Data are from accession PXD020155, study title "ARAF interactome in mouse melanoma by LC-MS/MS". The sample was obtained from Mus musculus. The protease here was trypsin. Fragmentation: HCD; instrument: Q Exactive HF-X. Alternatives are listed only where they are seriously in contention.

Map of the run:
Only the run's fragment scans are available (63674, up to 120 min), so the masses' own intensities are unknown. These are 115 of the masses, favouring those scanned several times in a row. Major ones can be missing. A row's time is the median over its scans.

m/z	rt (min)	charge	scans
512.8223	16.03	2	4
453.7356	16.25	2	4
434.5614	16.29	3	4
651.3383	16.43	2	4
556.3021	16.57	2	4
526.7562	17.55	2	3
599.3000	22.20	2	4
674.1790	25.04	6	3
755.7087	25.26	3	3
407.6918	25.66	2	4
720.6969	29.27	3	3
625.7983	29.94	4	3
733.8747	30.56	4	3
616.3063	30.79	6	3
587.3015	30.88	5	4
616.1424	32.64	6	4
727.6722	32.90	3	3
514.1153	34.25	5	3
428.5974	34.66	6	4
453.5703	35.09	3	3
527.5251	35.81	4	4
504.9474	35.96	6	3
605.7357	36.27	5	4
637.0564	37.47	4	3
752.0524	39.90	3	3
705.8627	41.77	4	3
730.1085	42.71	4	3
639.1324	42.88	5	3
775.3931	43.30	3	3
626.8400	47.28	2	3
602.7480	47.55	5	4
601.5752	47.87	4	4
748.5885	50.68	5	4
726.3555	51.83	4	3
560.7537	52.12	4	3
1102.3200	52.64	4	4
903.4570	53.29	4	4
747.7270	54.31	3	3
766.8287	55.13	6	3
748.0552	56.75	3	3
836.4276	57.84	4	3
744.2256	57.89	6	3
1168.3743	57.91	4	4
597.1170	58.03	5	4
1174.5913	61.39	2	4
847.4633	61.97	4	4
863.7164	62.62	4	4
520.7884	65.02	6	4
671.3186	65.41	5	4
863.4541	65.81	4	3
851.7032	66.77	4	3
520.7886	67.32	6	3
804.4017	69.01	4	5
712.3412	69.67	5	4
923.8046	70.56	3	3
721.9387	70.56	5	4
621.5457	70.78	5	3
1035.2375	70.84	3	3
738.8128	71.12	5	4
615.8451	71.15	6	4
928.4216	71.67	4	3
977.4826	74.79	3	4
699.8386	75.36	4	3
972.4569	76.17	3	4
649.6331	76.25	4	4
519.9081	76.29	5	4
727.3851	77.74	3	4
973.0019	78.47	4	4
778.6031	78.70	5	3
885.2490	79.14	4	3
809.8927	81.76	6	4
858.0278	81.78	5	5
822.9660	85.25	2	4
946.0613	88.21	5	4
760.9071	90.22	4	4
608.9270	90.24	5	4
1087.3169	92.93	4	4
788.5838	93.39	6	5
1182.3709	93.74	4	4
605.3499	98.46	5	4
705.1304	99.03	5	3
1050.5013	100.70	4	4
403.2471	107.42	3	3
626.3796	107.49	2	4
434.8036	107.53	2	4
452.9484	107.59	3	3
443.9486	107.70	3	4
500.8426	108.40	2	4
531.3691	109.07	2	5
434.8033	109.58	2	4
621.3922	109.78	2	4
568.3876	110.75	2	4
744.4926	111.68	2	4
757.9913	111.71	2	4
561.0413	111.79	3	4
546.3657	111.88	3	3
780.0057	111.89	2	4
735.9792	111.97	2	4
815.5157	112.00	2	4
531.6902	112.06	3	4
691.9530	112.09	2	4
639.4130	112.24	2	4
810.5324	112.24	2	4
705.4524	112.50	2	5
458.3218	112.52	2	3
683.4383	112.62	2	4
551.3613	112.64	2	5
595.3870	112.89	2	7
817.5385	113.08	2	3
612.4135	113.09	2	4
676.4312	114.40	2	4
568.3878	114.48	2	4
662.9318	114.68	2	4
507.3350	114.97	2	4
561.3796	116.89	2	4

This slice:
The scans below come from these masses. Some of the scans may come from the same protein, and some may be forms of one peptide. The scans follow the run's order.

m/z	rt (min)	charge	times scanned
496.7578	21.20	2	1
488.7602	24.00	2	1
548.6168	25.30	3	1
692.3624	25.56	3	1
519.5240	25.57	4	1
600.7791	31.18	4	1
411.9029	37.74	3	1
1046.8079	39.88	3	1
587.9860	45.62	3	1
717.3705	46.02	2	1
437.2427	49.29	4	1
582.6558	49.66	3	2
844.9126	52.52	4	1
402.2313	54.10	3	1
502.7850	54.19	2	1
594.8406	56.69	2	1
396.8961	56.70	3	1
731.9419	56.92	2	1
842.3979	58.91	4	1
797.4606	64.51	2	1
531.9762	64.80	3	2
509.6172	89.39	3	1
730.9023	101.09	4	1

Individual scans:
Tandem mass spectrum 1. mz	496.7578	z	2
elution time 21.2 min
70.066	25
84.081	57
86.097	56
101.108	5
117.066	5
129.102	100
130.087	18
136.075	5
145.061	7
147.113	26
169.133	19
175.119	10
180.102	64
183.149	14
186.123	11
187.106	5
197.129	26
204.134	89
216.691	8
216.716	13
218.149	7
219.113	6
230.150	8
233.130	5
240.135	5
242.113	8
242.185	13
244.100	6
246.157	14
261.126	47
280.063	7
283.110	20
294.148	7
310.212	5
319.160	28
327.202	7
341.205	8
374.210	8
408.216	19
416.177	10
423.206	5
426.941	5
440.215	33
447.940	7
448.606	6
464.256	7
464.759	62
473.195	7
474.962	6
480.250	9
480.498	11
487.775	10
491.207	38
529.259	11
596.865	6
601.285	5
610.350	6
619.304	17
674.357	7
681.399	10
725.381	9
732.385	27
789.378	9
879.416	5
Assignments: 147.11 -> y1; 204.13 -> y2; 319.16 -> y3; 491.21 -> y5; 619.30 -> y6; 732.39 -> y7; 879.42 -> y8; 440.22 -> y8++; 261.13 -> b2; 374.21 -> b3; 674.36 -> b6; 789.38 -> b7; 129.10 -> y1-H2O; 130.09 -> y1-NH3; 186.12 -> y2-H2O; 187.11 -> y2-NH3; 416.18 -> y4-H2O; 473.20 -> y5-H2O; 408.22 -> y8-CH4SO++; 197.13 -> b2-CH4SO; 310.21 -> b3-CH4SO; 610.35 -> b6-CH4SO; 725.38 -> b7-CH4SO; 233.13 -> a2; 464.76 -> precursor-CH4SO++; 84.08 -> imm K-NH3; 86.10 -> imm L/I; 101.11 -> imm K
Sequence: LM(ox)LKGDDGK
P(correct): 99%
Protein: A-kinase anchoring protein 17A (Akap17a, A0AAA9WW07)

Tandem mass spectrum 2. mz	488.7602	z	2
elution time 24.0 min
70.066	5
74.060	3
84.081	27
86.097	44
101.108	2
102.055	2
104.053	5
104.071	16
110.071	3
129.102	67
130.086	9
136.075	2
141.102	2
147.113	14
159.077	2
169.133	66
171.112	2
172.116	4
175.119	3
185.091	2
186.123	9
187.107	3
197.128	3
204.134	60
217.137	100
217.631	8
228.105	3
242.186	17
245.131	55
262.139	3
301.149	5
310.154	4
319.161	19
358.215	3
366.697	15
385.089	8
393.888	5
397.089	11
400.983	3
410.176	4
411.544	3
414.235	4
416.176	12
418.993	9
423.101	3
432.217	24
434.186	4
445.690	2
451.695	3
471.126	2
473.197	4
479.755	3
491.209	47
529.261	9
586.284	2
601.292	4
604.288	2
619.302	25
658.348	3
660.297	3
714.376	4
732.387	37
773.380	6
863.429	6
Compared with scan 1, this peptide measures about 16.00 Da lighter. Recurring here: scan 1's y1, y2, y3, y5, y6 and y7. Shifted by that mass, divided by the ion's charge: that scan's b2 to 245.13, b3 to 358.22, b7 to 773.38, y8 to 863.43, y8++ to 432.22.
Assignments: 147.11 -> y1; 204.13 -> y2; 319.16 -> y3; 434.19 -> y4; 491.21 -> y5; 619.30 -> y6; 310.15 -> y6++; 732.39 -> y7; 366.70 -> y7++; 863.43 -> y8; 432.22 -> y8++; 245.13 -> b2; 358.22 -> b3; 773.38 -> b7; 129.10 -> y1-H2O; 130.09 -> y1-NH3; 186.12 -> y2-H2O; 187.11 -> y2-NH3; 301.15 -> y3-H2O; 416.18 -> y4-H2O; 473.20 -> y5-H2O; 601.29 -> y6-H2O; 714.38 -> y7-H2O; 217.14 -> a2; 479.76 -> precursor-H2O++; 242.19 -> LK internal; 414.24 -> LKGD internal; 84.08 -> imm K-NH3; 86.10 -> imm L/I; 101.11 -> imm K; 104.05 -> imm M
Sequence: LMLKGDDGK
P(correct): 99%
Protein: A-kinase anchoring protein 17A (Akap17a, A0AAA9WW07)

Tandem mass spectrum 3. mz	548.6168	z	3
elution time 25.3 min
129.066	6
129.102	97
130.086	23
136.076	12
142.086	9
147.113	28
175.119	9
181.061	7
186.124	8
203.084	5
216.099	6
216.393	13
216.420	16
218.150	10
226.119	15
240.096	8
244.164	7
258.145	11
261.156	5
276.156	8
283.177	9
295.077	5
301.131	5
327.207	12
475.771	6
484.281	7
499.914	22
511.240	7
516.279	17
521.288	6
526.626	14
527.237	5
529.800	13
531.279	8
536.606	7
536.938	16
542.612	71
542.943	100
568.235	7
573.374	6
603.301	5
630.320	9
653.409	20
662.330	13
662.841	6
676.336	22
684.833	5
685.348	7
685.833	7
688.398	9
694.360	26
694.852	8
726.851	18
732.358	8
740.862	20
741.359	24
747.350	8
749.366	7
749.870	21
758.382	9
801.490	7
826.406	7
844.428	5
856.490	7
Assignments: 147.11 -> y1; 276.16 -> y2; 529.80 -> y8++; 694.36 -> y11++; 758.38 -> y12++; 684.83 -> b11++; 749.37 -> b12++; 129.10 -> y1-H2O; 130.09 -> y1-NH3; 258.15 -> y2-H2O; 521.29 -> y8-NH3++; 685.35 -> y11-H2O++; 749.87 -> y12-NH3++; 240.10 -> b2-NH3; 568.24 -> b5-H2O; 676.34 -> b11-NH3++; 740.86 -> b12-NH3++; 542.61 -> precursor-H2O+++; 542.94 -> precursor-NH3+++; 741.36 -> b12-NH3++ iso1
Sequence: QQEAELRRVEEEK
P(correct): 90%
Protein: A-kinase anchoring protein 17A (Akap17a, A0AAA9WW07)

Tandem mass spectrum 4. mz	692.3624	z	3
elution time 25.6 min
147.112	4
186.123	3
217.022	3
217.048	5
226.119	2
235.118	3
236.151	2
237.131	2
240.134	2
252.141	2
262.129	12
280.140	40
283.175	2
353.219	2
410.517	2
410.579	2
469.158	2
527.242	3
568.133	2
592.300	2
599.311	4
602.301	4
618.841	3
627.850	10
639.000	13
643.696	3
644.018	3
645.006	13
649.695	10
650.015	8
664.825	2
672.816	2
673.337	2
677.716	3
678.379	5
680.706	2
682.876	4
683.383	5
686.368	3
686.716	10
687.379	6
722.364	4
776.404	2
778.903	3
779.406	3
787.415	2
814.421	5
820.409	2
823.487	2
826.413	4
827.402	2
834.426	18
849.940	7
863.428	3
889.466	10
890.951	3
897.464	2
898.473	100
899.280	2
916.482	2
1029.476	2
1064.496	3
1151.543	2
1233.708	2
Assignments: 147.11 -> y1; 916.48 -> y8; 722.36 -> y15++; 778.90 -> y16++; 814.42 -> y17++; 849.94 -> y18++; 898.47 -> y19++; 599.31 -> y19+++; 280.14 -> b3; 186.12 -> y2-H2O; 889.47 -> y19-H2O++; 262.13 -> b3-H2O; 252.14 -> a3; 686.37 -> precursor-H2O+++; 235.12 -> HP internal; 240.13 -> PAA internal; 779.41 -> y16++ iso1
Sequence: AAHPAAIVAAGGGDRDREVGGK
P(correct): 90%
Protein: A-kinase anchoring protein 17A (Akap17a, A0AAA9WW07)

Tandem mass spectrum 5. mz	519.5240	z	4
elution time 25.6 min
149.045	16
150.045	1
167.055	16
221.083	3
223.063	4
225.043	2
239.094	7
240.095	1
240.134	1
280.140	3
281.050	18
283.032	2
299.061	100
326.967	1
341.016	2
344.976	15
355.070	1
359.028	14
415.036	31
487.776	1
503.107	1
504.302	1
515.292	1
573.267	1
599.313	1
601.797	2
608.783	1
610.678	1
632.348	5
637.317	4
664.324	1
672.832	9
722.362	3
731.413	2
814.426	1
Same neutral mass as scan 4, at another charge and at about the same time. The peaks in common include that scan's b3, y15++, y17++ and y19+++.
Assignments: 601.80 -> y12++; 637.32 -> y13++; 672.83 -> y14++; 722.36 -> y15++; 814.43 -> y17++; 599.31 -> y19+++; 280.14 -> b3; 632.35 -> b7; 731.41 -> b8; 664.32 -> y14-NH3++
Sequence: AAHPAAIVAAGGGDRDREVGGK
P(correct): 90%
Protein: A-kinase anchoring protein 17A (Akap17a, A0AAA9WW07)

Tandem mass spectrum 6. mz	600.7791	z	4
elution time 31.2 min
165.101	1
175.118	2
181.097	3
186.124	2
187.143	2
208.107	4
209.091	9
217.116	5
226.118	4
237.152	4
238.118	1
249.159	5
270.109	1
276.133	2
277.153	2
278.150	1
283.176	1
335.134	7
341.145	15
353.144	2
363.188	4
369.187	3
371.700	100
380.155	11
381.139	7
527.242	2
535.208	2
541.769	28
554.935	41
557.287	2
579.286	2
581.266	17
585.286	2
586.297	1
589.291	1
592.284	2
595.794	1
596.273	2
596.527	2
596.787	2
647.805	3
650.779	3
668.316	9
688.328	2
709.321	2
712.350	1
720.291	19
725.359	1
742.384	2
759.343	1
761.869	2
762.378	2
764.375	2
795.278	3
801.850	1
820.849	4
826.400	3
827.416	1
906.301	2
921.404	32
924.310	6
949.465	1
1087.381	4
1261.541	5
Assignments: 175.12 -> y1; 237.15 -> y4++; 742.38 -> y7; 371.70 -> y7++; 541.77 -> y11++; 647.81 -> y13++; 554.94 -> y16+++; 668.32 -> y20+++; 226.12 -> b2; 725.36 -> y7-NH3; 363.19 -> y7-NH3++; 208.11 -> b2-H2O; 209.09 -> b2-NH3; 380.16 -> b4-H2O; 381.14 -> b4-NH3; 535.21 -> b6-NH3; 720.29 -> b8-H2O; 650.78 -> b13-H2O++; 820.85 -> b17-H2O++; 596.27 -> precursor-H2O++++; 596.53 -> precursor-NH3++++; 270.11 -> PGD internal; 341.15 -> DPGA internal; 369.19 -> DPR internal; 581.27 -> PRDPD internal
Sequence: QPGDPGADPRDPDPGADPGDRAAR
P(correct): 90%
Protein: A-kinase anchoring protein 17A (Akap17a, A0AAA9WW07)

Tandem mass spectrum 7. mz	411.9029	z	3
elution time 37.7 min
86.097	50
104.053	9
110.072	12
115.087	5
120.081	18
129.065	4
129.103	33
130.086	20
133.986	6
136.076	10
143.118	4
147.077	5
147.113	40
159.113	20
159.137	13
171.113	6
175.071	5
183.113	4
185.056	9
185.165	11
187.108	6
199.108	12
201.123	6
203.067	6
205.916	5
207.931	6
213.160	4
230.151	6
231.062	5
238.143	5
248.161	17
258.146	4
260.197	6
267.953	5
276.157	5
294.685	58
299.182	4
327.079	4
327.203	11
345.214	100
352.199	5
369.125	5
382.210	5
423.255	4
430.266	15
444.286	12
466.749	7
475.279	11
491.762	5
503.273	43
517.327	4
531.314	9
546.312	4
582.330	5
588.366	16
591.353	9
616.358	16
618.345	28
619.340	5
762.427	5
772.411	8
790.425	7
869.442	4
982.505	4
Assignments: 147.11 -> y1; 248.16 -> y2; 345.21 -> y3; 444.29 -> y4; 531.31 -> y5; 618.35 -> y6; 546.31 -> y10++; 299.18 -> b3; 503.27 -> b5; 616.36 -> b6; 352.20 -> b7++; 790.43 -> b8; 129.10 -> y1-H2O; 130.09 -> y1-NH3; 230.15 -> y2-H2O; 327.20 -> y3-H2O; 772.41 -> b8-H2O; 115.09 -> a2; 475.28 -> a5; 588.37 -> a6; 762.43 -> a8; 143.12 -> GI-CO internal; 147.08 -> SS-CO internal; 159.11 -> SV-CO internal; 171.11 -> GI internal; 175.07 -> SS internal; 183.11 -> IS-H2O internal; 187.11 -> SV internal; 199.11 -> PT internal; 201.12 -> IS internal; 258.15 -> GIS internal; 86.10 -> imm L/I; 120.08 -> imm F
Sequence: AARFGISSVPTK
P(correct): 99%
Protein: SAP domain-containing ribonucleoprotein (Sarnp, Q9D1J3)

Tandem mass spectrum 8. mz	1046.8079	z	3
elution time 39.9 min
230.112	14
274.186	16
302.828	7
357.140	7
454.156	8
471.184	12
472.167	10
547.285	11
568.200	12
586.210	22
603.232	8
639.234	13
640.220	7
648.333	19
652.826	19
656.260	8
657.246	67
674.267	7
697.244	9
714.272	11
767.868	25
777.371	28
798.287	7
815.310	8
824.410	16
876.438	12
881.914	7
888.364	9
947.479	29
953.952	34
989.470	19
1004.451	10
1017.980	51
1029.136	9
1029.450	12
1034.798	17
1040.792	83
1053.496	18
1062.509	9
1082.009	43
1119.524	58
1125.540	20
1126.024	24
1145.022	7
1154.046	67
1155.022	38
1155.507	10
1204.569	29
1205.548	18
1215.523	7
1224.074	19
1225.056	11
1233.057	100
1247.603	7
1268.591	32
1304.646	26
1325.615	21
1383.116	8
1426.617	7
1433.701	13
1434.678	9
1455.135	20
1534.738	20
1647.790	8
Assignments: 274.19 -> y2; 547.29 -> y5; 648.33 -> y6; 777.37 -> y7; 876.44 -> y8; 947.48 -> y9; 1062.51 -> y10; 1119.52 -> y11; 1247.60 -> y12; 1304.65 -> y13; 652.83 -> y13++; 1433.70 -> y14; 1534.74 -> y15; 767.87 -> y15++; 1647.79 -> y16; 824.41 -> y16++; 881.91 -> y17++; 953.95 -> y19++; 989.47 -> y20++; 1017.98 -> y21++; 1053.50 -> y22++; 1082.01 -> y23++; 1125.54 -> y24++; 1154.05 -> y25++; 1204.57 -> y26++; 1233.06 -> y27++; 1268.59 -> y28++; 1325.62 -> y29++; 1383.12 -> y30++; 1426.62 -> y31++; 1455.14 -> y32++; 230.11 -> b2; 603.23 -> b6; 674.27 -> b7; 1145.02 -> y25-H2O++; 1224.07 -> y27-H2O++; 357.14 -> b4-NH3; 471.18 -> b5-H2O; 472.17 -> b5-NH3; 586.21 -> b6-NH3; 656.26 -> b7-H2O; 657.25 -> b7-NH3; 714.27 -> b8-NH3; 815.31 -> b9-NH3; 1040.79 -> precursor-H2O+++
Sequence: QTGSDNAGTGSGAGAGSDITEGKGDAVETGSEVR
P(correct): 99%
Protein: A-kinase anchoring protein 17A (Akap17a, A0AAA9WW07)

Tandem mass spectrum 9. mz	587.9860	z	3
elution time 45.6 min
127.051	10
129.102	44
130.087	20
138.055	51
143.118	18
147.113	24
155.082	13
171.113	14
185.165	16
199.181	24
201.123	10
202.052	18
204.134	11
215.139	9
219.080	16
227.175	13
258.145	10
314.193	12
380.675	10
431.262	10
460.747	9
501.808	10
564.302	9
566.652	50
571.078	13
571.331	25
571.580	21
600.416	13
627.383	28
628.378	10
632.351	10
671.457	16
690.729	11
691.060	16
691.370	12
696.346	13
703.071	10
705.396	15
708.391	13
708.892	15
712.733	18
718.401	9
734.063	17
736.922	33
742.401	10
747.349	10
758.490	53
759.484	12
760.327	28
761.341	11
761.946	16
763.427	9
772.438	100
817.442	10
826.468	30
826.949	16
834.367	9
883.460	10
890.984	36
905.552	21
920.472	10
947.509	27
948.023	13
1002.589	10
Assignments: 147.11 -> y1; 600.42 -> y5; 671.46 -> y6; 758.49 -> y7; 905.55 -> y8; 501.81 -> y9++; 736.92 -> y14++; 772.44 -> y15++; 219.08 -> b2; 380.68 -> b8++; 129.10 -> y1-H2O; 130.09 -> y1-NH3; 201.12 -> y2-NH3; 763.43 -> y15-H2O++; 155.08 -> b2-CH4SO; 696.35 -> b8-CH4SO; 566.65 -> precursor-CH4SO+++
Sequence: AM(ox)AGARDAPFSALRIAK
P(correct): 99%
Protein: A-kinase anchoring protein 17A (Akap17a, A0AAA9WW07)

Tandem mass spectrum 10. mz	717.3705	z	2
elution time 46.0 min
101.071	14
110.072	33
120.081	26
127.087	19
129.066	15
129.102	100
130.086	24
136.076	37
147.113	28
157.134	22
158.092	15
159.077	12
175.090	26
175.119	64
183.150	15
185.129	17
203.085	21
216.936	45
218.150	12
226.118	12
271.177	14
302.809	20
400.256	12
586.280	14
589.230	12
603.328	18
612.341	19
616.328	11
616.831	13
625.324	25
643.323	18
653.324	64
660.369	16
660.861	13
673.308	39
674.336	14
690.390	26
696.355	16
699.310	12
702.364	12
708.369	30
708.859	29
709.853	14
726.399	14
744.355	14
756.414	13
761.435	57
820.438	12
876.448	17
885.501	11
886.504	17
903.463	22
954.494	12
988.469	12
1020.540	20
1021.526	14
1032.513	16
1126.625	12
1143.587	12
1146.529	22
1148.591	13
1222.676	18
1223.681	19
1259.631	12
Assignments: 175.12 -> y1; 690.39 -> y6; 761.44 -> y7; 876.45 -> y8; 616.33 -> y12++; 203.09 -> b2; 673.31 -> b7; 744.36 -> b8; 988.47 -> b10; 1146.53 -> b12; 1259.63 -> b13; 158.09 -> y1-NH3; 271.18 -> y2-NH3; 1143.59 -> y11-NH3; 175.09 -> a2; 708.37 -> precursor-H2O++; 708.86 -> precursor-NH3++; 120.08 -> imm F; 616.83 -> y12++ iso1
Sequence: AMAGARDAPFSALR
P(correct): 99%
Protein: A-kinase anchoring protein 17A (Akap17a, A0AAA9WW07)

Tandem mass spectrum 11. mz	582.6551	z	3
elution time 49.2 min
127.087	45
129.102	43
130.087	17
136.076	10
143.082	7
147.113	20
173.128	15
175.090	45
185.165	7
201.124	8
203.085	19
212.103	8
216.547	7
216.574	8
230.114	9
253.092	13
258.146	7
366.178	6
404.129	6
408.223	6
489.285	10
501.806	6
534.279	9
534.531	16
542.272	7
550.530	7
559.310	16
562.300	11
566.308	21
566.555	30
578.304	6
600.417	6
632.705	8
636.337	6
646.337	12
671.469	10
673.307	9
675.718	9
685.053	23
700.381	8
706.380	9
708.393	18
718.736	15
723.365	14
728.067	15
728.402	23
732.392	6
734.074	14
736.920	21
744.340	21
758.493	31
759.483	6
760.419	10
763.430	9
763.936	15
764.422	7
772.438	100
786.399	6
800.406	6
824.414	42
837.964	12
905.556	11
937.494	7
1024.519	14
Compared with scan 9, the neutral mass is about 15.99 Da lighter. Recurring here: scan 9's y1, y5, y7, y8, y9++, y14++ and y15++. Moved by the same mass: that scan's b2 to 203.09.
Assignments: 147.11 -> y1; 600.42 -> y5; 758.49 -> y7; 905.56 -> y8; 501.81 -> y9++; 736.92 -> y14++; 772.44 -> y15++; 837.96 -> y16++; 203.09 -> b2; 673.31 -> b7; 744.34 -> b8; 129.10 -> y1-H2O; 130.09 -> y1-NH3; 201.12 -> y2-NH3; 728.40 -> y14-NH3++; 763.43 -> y15-H2O++; 763.94 -> y15-NH3++; 175.09 -> a2
Sequence: AMAGARDAPFSALRIAK
P(correct): 99%
Protein: A-kinase anchoring protein 17A (Akap17a, A0AAA9WW07)

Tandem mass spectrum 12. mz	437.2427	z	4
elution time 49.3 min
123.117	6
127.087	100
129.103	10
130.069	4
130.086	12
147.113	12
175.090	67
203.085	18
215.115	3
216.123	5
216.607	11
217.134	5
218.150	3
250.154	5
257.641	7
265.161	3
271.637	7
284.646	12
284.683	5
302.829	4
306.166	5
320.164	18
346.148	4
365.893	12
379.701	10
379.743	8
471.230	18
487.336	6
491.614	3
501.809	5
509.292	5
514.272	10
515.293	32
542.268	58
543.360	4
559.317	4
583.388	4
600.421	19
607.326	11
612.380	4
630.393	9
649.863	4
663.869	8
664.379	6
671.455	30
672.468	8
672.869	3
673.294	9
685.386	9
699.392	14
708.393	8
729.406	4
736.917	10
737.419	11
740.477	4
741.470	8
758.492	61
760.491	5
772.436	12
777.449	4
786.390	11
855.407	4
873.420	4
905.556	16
The same neutral mass as scan 11, in a different charge state and at about the same time. The peaks in common include that scan's b2, y1, y5, y7, y8, y9++, y14++ and y15++.
Assignments: 147.11 -> y1; 218.15 -> y2; 487.34 -> y4; 600.42 -> y5; 671.46 -> y6; 758.49 -> y7; 379.74 -> y7++; 905.56 -> y8; 501.81 -> y9++; 736.92 -> y14++; 491.61 -> y14+++; 772.44 -> y15++; 515.29 -> y15+++; 203.09 -> b2; 129.10 -> y1-H2O; 130.09 -> y1-NH3; 583.39 -> y5-NH3; 740.48 -> y7-H2O; 664.38 -> y12-NH3++; 175.09 -> a2; 737.42 -> y14++ iso1
Sequence: AMAGARDAPFSALRIAK
P(correct): 99%
Protein: A-kinase anchoring protein 17A (Akap17a, A0AAA9WW07)

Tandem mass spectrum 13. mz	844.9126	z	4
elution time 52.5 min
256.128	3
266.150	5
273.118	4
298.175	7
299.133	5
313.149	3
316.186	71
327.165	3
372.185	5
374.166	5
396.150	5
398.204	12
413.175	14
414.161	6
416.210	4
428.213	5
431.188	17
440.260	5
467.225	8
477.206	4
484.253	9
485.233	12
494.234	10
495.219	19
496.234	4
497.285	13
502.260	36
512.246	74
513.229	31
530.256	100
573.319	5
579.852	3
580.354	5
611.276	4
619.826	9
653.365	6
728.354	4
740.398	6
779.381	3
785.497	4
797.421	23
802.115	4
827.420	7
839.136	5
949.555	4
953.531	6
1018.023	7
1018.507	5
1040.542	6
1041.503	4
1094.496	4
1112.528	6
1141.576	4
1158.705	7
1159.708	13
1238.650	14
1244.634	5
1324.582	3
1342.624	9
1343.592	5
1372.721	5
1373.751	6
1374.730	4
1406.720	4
Assignments: 440.26 -> y4; 497.29 -> y5; 653.37 -> y7; 740.40 -> y8; 797.42 -> y9; 953.53 -> y11; 1040.54 -> y12; 1141.58 -> y13; 1238.65 -> y14; 619.83 -> y14++; 1406.72 -> y16; 1018.02 -> y24++; 496.23 -> b5; 1342.62 -> b15; 1324.58 -> b15-H2O
Sequence: ETPPAPTSGTTSGSAPASGATSGPAPTSGVGSGVGPAPR
P(correct): 90%
Protein: A-kinase anchoring protein 17A (Akap17a, A0AAA9WW07)

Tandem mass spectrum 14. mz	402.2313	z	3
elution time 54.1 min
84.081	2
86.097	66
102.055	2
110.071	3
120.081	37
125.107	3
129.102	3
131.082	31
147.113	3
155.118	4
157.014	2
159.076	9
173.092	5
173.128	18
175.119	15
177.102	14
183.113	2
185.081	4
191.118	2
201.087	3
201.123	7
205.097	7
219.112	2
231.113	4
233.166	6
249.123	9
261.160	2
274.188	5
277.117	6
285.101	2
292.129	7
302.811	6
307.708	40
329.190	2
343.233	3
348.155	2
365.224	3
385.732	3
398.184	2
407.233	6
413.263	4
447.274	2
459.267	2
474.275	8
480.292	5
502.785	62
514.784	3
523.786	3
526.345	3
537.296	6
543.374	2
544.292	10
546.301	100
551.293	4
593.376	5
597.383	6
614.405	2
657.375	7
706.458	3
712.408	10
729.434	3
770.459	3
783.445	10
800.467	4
Assignments: 175.12 -> y1; 274.19 -> y2; 543.37 -> y4; 614.41 -> y5; 307.71 -> y5++; 729.43 -> y6; 365.22 -> y6++; 800.47 -> y7; 474.28 -> y8++; 502.79 -> y9++; 546.30 -> y10++; 201.12 -> b2; 413.26 -> y3-NH3; 526.35 -> y4-NH3; 597.38 -> y5-NH3; 712.41 -> y6-NH3; 783.45 -> y7-NH3; 537.30 -> y10-H2O++; 183.11 -> b2-H2O; 173.13 -> a2; 177.10 -> GF-CO internal; 191.12 -> FA-CO internal; 205.10 -> GF internal; 219.11 -> FA internal; 292.13 -> SGF internal; 86.10 -> imm L/I; 120.08 -> imm F
Sequence: LSGFADALRVR
P(correct): 99%
Protein: A-kinase anchoring protein 17A (Akap17a, A0AAA9WW07)

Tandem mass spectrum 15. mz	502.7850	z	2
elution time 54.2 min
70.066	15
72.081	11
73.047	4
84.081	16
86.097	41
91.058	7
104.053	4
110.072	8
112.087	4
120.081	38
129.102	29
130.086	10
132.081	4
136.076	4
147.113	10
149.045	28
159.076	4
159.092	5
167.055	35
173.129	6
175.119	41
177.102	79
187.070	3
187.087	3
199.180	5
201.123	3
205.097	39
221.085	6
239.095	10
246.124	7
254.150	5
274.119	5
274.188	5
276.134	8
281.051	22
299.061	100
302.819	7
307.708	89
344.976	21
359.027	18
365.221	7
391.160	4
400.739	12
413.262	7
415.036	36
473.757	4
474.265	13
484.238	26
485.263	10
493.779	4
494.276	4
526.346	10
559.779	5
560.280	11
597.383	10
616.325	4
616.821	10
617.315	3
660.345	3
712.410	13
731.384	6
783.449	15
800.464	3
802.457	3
Relative to scan 14, the neutral mass is about 200.12 Da lighter. Shared peaks include that scan's y1, y2, y5++, y6++ and y7.
Assignments: 175.12 -> y1; 274.19 -> y2; 307.71 -> y5++; 365.22 -> y6++; 800.46 -> y7; 400.74 -> y7++; 205.10 -> b2; 276.13 -> b3; 391.16 -> b4; 731.38 -> b7; 413.26 -> y3-NH3; 526.35 -> y4-NH3; 597.38 -> y5-NH3; 712.41 -> y6-NH3; 783.45 -> y7-NH3; 187.09 -> b2-H2O; 177.10 -> a2; 493.78 -> precursor-H2O++; 494.28 -> precursor-NH3++; 159.08 -> AD-CO internal; 187.07 -> AD internal; 72.08 -> imm V; 86.10 -> imm L/I; 112.09 -> imm R-NH3; 120.08 -> imm F
Sequence: GFADALRVR
P(correct): 99%
Protein: A-kinase anchoring protein 17A (Akap17a, A0AAA9WW07)

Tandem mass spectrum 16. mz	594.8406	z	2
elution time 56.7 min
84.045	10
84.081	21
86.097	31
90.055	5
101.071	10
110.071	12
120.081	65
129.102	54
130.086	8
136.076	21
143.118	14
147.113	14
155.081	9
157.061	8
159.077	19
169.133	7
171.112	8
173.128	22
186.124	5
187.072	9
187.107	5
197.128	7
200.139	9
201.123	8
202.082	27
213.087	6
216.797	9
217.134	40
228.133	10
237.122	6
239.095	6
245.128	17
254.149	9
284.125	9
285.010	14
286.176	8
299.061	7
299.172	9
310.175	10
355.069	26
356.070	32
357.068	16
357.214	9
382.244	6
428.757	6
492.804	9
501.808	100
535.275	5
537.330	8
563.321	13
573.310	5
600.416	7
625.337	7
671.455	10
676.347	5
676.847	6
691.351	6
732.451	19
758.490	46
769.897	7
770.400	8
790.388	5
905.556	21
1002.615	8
Compared with scan 12, the neutral mass is about 557.28 Da lighter. The peaks in common include scan 12's y1, y5, y6, y7, y8 and y9++.
Assignments: 147.11 -> y1; 600.42 -> y5; 671.46 -> y6; 758.49 -> y7; 905.56 -> y8; 1002.62 -> y9; 501.81 -> y9++; 537.33 -> y10++; 187.07 -> b2; 284.13 -> b3; 129.10 -> y1-H2O; 130.09 -> y1-NH3; 200.14 -> y2-H2O; 201.12 -> y2-NH3; 492.80 -> y9-H2O++; 159.08 -> a2; 84.08 -> imm K-NH3; 86.10 -> imm L/I; 120.08 -> imm F
Sequence: DAPFSALRIAK
P(correct): 99%
Protein: A-kinase anchoring protein 17A (Akap17a, A0AAA9WW07)

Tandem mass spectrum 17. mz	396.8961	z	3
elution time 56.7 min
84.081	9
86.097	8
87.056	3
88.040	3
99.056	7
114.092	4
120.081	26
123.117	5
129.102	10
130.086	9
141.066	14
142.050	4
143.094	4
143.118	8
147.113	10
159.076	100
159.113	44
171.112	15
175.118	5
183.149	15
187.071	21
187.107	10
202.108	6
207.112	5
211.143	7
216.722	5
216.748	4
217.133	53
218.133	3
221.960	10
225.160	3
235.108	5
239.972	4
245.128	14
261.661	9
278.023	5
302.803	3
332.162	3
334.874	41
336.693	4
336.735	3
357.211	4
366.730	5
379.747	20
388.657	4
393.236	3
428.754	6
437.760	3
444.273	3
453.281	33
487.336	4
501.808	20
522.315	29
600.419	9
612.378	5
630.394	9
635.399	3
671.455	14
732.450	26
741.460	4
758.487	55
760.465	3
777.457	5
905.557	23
Same neutral mass as scan 16, at another charge and at about the same time. Recurring here: scan 16's b2, y1, y5, y6, y7, y8 and y9++.
Assignments: 147.11 -> y1; 487.34 -> y4; 600.42 -> y5; 671.46 -> y6; 758.49 -> y7; 379.75 -> y7++; 905.56 -> y8; 453.28 -> y8++; 501.81 -> y9++; 334.87 -> y9+++; 187.07 -> b2; 129.10 -> y1-H2O; 130.09 -> y1-NH3; 741.46 -> y7-NH3; 444.27 -> y8-H2O++; 88.04 -> a1; 159.08 -> a2; 207.11 -> FS-CO internal; 217.13 -> PF-CO internal; 235.11 -> FS internal; 245.13 -> PF internal; 332.16 -> PFS internal; 84.08 -> imm K-NH3; 86.10 -> imm L/I; 120.08 -> imm F
Sequence: DAPFSALRIAK
P(correct): 99%
Protein: A-kinase anchoring protein 17A (Akap17a, A0AAA9WW07)

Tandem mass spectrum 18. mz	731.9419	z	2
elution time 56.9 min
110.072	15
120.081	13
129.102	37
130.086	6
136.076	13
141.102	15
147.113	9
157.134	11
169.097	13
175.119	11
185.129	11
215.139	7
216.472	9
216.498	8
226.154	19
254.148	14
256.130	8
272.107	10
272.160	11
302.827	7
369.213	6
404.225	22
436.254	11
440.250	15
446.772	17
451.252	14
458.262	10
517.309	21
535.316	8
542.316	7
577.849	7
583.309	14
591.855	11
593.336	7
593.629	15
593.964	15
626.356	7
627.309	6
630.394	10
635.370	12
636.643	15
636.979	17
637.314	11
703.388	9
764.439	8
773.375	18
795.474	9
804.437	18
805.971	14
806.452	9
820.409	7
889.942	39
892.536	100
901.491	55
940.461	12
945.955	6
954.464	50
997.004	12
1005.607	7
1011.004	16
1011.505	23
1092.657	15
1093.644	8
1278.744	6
Assignments: 147.11 -> y1; 795.47 -> y7; 892.54 -> y8; 446.77 -> y8++; 1005.61 -> y9; 1092.66 -> y10; 1278.74 -> y12; 185.13 -> b2; 272.16 -> b3; 458.26 -> b5; 129.10 -> y1-H2O; 130.09 -> y1-NH3; 254.15 -> b3-H2O; 440.25 -> b5-H2O; 157.13 -> a2
Sequence: AISVSLPPLRQPGK
P(correct): 99%
Protein: A-kinase anchoring protein 17A (Akap17a, A0AAA9WW07)

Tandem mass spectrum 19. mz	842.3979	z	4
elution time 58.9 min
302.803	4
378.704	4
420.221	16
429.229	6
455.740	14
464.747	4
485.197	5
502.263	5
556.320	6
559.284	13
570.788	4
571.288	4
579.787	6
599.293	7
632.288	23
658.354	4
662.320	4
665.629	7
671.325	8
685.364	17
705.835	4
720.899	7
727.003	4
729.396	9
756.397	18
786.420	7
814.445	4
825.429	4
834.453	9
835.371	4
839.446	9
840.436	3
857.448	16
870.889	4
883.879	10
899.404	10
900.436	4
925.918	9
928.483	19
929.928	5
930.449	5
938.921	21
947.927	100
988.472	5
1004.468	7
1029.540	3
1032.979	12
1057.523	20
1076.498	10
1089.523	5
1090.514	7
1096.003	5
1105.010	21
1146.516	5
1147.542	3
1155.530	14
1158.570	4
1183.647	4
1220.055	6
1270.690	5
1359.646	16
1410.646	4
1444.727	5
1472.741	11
Assignments: 502.26 -> y6; 559.28 -> y7; 658.35 -> y8; 729.40 -> y9; 485.20 -> y11++; 1410.65 -> y16; 705.84 -> y16++; 835.37 -> y19++; 870.89 -> y20++; 899.40 -> y21++; 947.93 -> y22++; 1004.47 -> y23++; 1032.98 -> y24++; 1076.50 -> y25++; 1105.01 -> y26++; 1155.53 -> y27++; 1220.06 -> y28++; 556.32 -> b6; 685.36 -> b7; 756.40 -> b8; 378.70 -> b8++; 857.45 -> b9; 429.23 -> b9++; 928.48 -> b10; 464.75 -> b10++; 1057.52 -> b11; 1158.57 -> b12; 579.79 -> b12++; 1359.65 -> b15; 1472.74 -> b16; 938.92 -> y22-H2O++; 1096.00 -> y26-H2O++; 1146.52 -> y27-H2O++; 839.45 -> b9-H2O; 840.44 -> b9-NH3; 420.22 -> b9-H2O++; 455.74 -> b10-H2O++; 570.79 -> b12-H2O++; 571.29 -> b12-NH3++; 599.29 -> b13-H2O++; 671.33 -> b15-H2O++
Sequence: GRVTAAEATAETGSGLPGAGSDLAVTGSDAVGPGSGGK, carrying a calcium ion in place of two protons (+37.947 Da) at an undetermined site
P(correct): 90%
Protein: A-kinase anchoring protein 17A (Akap17a, A0AAA9WW07)

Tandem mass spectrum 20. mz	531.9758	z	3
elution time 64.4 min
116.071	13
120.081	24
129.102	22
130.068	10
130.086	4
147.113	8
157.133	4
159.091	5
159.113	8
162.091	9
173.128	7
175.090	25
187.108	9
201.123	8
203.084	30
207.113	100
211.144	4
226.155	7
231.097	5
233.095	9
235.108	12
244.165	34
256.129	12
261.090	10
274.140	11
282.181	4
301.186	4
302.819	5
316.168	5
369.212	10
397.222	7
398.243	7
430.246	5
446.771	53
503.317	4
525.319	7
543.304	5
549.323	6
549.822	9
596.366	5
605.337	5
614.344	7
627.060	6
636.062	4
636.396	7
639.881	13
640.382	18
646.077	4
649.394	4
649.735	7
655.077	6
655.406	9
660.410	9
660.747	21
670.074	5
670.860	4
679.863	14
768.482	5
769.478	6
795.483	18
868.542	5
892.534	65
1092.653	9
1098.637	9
Against scan 18, the neutral mass is about 131.04 Da heavier. The peaks in common include scan 18's y1, y7, y8, y8++ and y10. Moved by the same mass: that scan's b2 to 316.17 (b3 here).
Assignments: 147.11 -> y1; 301.19 -> y3; 795.48 -> y7; 398.24 -> y7++; 892.53 -> y8; 446.77 -> y8++; 503.32 -> y9++; 1092.65 -> y10; 596.37 -> y11++; 639.88 -> y12++; 203.08 -> b2; 316.17 -> b3; 129.10 -> y1-H2O; 130.09 -> y1-NH3; 187.11 -> y2-NH3; 175.09 -> a2; 256.13 -> SVS-H2O internal; 274.14 -> SVS internal; 640.38 -> y12++ iso1
Sequence: MAISVSLPPLRQPGK
P(correct): 95%
Protein: A-kinase anchoring protein 17A (Akap17a, A0AAA9WW07)

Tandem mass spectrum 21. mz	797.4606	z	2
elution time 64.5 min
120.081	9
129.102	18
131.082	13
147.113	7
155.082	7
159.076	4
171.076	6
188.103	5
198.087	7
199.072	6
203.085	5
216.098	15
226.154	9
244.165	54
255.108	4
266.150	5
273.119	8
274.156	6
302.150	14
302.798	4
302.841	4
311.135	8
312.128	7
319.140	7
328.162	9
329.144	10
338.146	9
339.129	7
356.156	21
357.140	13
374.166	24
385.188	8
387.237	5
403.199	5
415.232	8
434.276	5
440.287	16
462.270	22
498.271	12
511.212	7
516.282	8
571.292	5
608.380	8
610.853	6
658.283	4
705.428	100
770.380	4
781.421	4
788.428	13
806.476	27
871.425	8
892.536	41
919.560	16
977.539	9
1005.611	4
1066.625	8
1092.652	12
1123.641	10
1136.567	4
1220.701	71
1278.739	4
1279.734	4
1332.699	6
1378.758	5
Same neutral mass as scan 20, at another charge and at about the same time. The peaks in common include scan 20's b2, y1, y8 and y10.
Assignments: 147.11 -> y1; 892.54 -> y8; 1005.61 -> y9; 1092.65 -> y10; 203.09 -> b2; 403.20 -> b4; 129.10 -> y1-H2O; 385.19 -> b4-H2O; 571.29 -> b6-H2O; 781.42 -> b8-H2O
Sequence: MAISVSLPPLRQPGK
P(correct): 85%
Also possible: something unlisted (15%)
Protein: A-kinase anchoring protein 17A (Akap17a, A0AAA9WW07)
Likely also present: QSGTPGFLTPPAPVPK (2+, m/z 797.44): 216.10 -> b2; 244.17 -> y2; 273.12 -> b3; 374.17 -> b4; 440.29 -> y4; 608.38 -> y6; 705.43 -> y7; 806.48 -> y8; 919.56 -> y9; 1066.63 -> y10; 1220.70 -> y12

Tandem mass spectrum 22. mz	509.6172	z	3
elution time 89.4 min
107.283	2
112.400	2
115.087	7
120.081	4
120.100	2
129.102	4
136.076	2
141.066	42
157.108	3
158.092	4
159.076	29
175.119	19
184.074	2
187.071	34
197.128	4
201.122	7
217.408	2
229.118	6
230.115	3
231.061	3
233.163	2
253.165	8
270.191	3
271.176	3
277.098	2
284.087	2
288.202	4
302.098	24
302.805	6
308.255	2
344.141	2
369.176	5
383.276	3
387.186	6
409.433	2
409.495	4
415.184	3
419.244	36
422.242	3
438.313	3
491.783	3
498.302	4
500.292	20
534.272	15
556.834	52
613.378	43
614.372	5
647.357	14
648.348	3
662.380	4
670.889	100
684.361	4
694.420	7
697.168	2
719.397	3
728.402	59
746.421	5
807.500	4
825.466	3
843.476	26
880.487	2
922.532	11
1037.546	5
Assignments: 175.12 -> y1; 288.20 -> y2; 419.24 -> y3; 534.27 -> y4; 647.36 -> y5; 746.42 -> y6; 843.48 -> y7; 422.24 -> y7++; 500.29 -> y8++; 556.83 -> y9++; 613.38 -> y10++; 670.89 -> y11++; 728.40 -> y12++; 187.07 -> b2; 302.10 -> b3; 415.18 -> b4; 684.36 -> b6; 880.49 -> b8; 157.11 -> y1-H2O; 158.09 -> y1-NH3; 270.19 -> y2-H2O; 271.18 -> y2-NH3; 825.47 -> y7-H2O; 491.78 -> y8-NH3++; 662.38 -> y11-NH3++; 719.40 -> y12-H2O++; 284.09 -> b3-H2O; 159.08 -> a2; 387.19 -> a4; 197.13 -> PV internal; 201.12 -> DL-CO internal; 229.12 -> DL internal; 231.06 -> DD internal; 383.28 -> LLR internal; 498.30 -> DLLR internal
Sequence: ADDLLRPVLDMLR
P(correct): 99%
Protein: A-kinase anchoring protein 17A (Akap17a, A0AAA9WW07)

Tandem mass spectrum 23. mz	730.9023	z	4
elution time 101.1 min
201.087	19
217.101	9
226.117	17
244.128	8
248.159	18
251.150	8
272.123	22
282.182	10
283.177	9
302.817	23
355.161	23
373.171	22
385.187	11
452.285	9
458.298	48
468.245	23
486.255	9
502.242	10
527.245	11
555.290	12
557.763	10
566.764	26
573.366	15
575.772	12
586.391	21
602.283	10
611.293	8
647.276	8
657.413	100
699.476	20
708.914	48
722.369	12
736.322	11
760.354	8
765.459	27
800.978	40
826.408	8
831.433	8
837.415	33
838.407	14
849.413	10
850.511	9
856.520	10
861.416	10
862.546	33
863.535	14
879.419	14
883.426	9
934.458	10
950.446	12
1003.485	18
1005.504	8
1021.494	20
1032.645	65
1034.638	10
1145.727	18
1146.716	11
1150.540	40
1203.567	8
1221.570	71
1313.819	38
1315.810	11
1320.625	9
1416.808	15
Assignments: 248.16 -> y2; 458.30 -> y4; 586.39 -> y5; 699.48 -> y6; 862.55 -> y7; 1032.65 -> y9; 1145.73 -> y10; 573.37 -> y10++; 1313.82 -> y12; 657.41 -> y12++; 708.91 -> y13++; 765.46 -> y14++; 800.98 -> y15++; 850.51 -> y16++; 201.09 -> b2; 272.12 -> b3; 373.17 -> b4; 486.26 -> b5; 837.42 -> b8; 934.46 -> b9; 1021.49 -> b10; 1150.54 -> b11; 575.77 -> b11++; 1221.57 -> b12; 611.29 -> b12++; 355.16 -> b4-H2O; 468.25 -> b5-H2O; 1003.49 -> b10-H2O; 502.24 -> b10-H2O++; 566.76 -> b11-H2O++; 1203.57 -> b12-H2O; 602.28 -> b12-H2O++; 244.13 -> a3; 217.10 -> LC internal; 282.18 -> PAL internal; 385.19 -> ALCP internal; 452.29 -> PALGL internal
Sequence: (ac)-SAATIVHDPSEAVALCPALGLYLKPITK
P(correct): 99%
Protein: A-kinase anchoring protein 17A (Akap17a, A0AAA9WW07)

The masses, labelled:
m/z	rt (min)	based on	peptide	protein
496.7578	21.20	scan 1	LM(ox)LKGDDGK	Akap17a
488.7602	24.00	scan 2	LMLKGDDGK	Akap17a
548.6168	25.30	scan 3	QQEAELRRVEEEK	Akap17a
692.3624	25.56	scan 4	AAHPAAIVAAGGGDRDREVGGK	Akap17a
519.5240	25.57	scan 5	AAHPAAIVAAGGGDRDREVGGK	Akap17a
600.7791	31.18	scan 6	QPGDPGADPRDPDPGADPGDRAAR	Akap17a
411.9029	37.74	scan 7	AARFGISSVPTK	Sarnp
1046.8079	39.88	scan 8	QTGSDNAGTGSGAGAGSDITEGKGDAVETGSEVR	Akap17a
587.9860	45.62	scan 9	AM(ox)AGARDAPFSALRIAK	Akap17a
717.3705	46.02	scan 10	AMAGARDAPFSALR	Akap17a
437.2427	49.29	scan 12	AMAGARDAPFSALRIAK	Akap17a
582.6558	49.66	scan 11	AMAGARDAPFSALRIAK	Akap17a
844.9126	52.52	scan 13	ETPPAPTSGTTSGSAPASGATSGPAPTSGVGSGVGPAPR	Akap17a
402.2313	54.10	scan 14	LSGFADALRVR	Akap17a
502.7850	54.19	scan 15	GFADALRVR	Akap17a
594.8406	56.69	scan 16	DAPFSALRIAK	Akap17a
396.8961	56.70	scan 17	DAPFSALRIAK	Akap17a
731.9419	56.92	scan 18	AISVSLPPLRQPGK	Akap17a
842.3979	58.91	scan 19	GRVTAAEATAETGSGLPGAGSDLAVTGSDAVGPGSGGK plus a calcium ion in place of two protons (+37.947 Da), site not determined	Akap17a
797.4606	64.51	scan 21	MAISVSLPPLRQPGK	Akap17a
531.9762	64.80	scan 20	MAISVSLPPLRQPGK	Akap17a
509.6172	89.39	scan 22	ADDLLRPVLDMLR	Akap17a
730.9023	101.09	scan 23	(ac)-SAATIVHDPSEAVALCPALGLYLKPITK	Akap17a

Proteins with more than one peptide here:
- Scans 1, 2, 3, 4, 5, 6, 8, 9, 10, 11, 12, 13, 14, 15, 16, 17, 18, 19, 20, 21, 22 and 23: 16 peptides of A-kinase anchoring protein 17A (Akap17a, A0AAA9WW07). These scans cover residues 2-44, 57-73, 105-115, 165-203, 295-303, 465-477, 502-538, 543-614 and 631-652 of its 717 residues.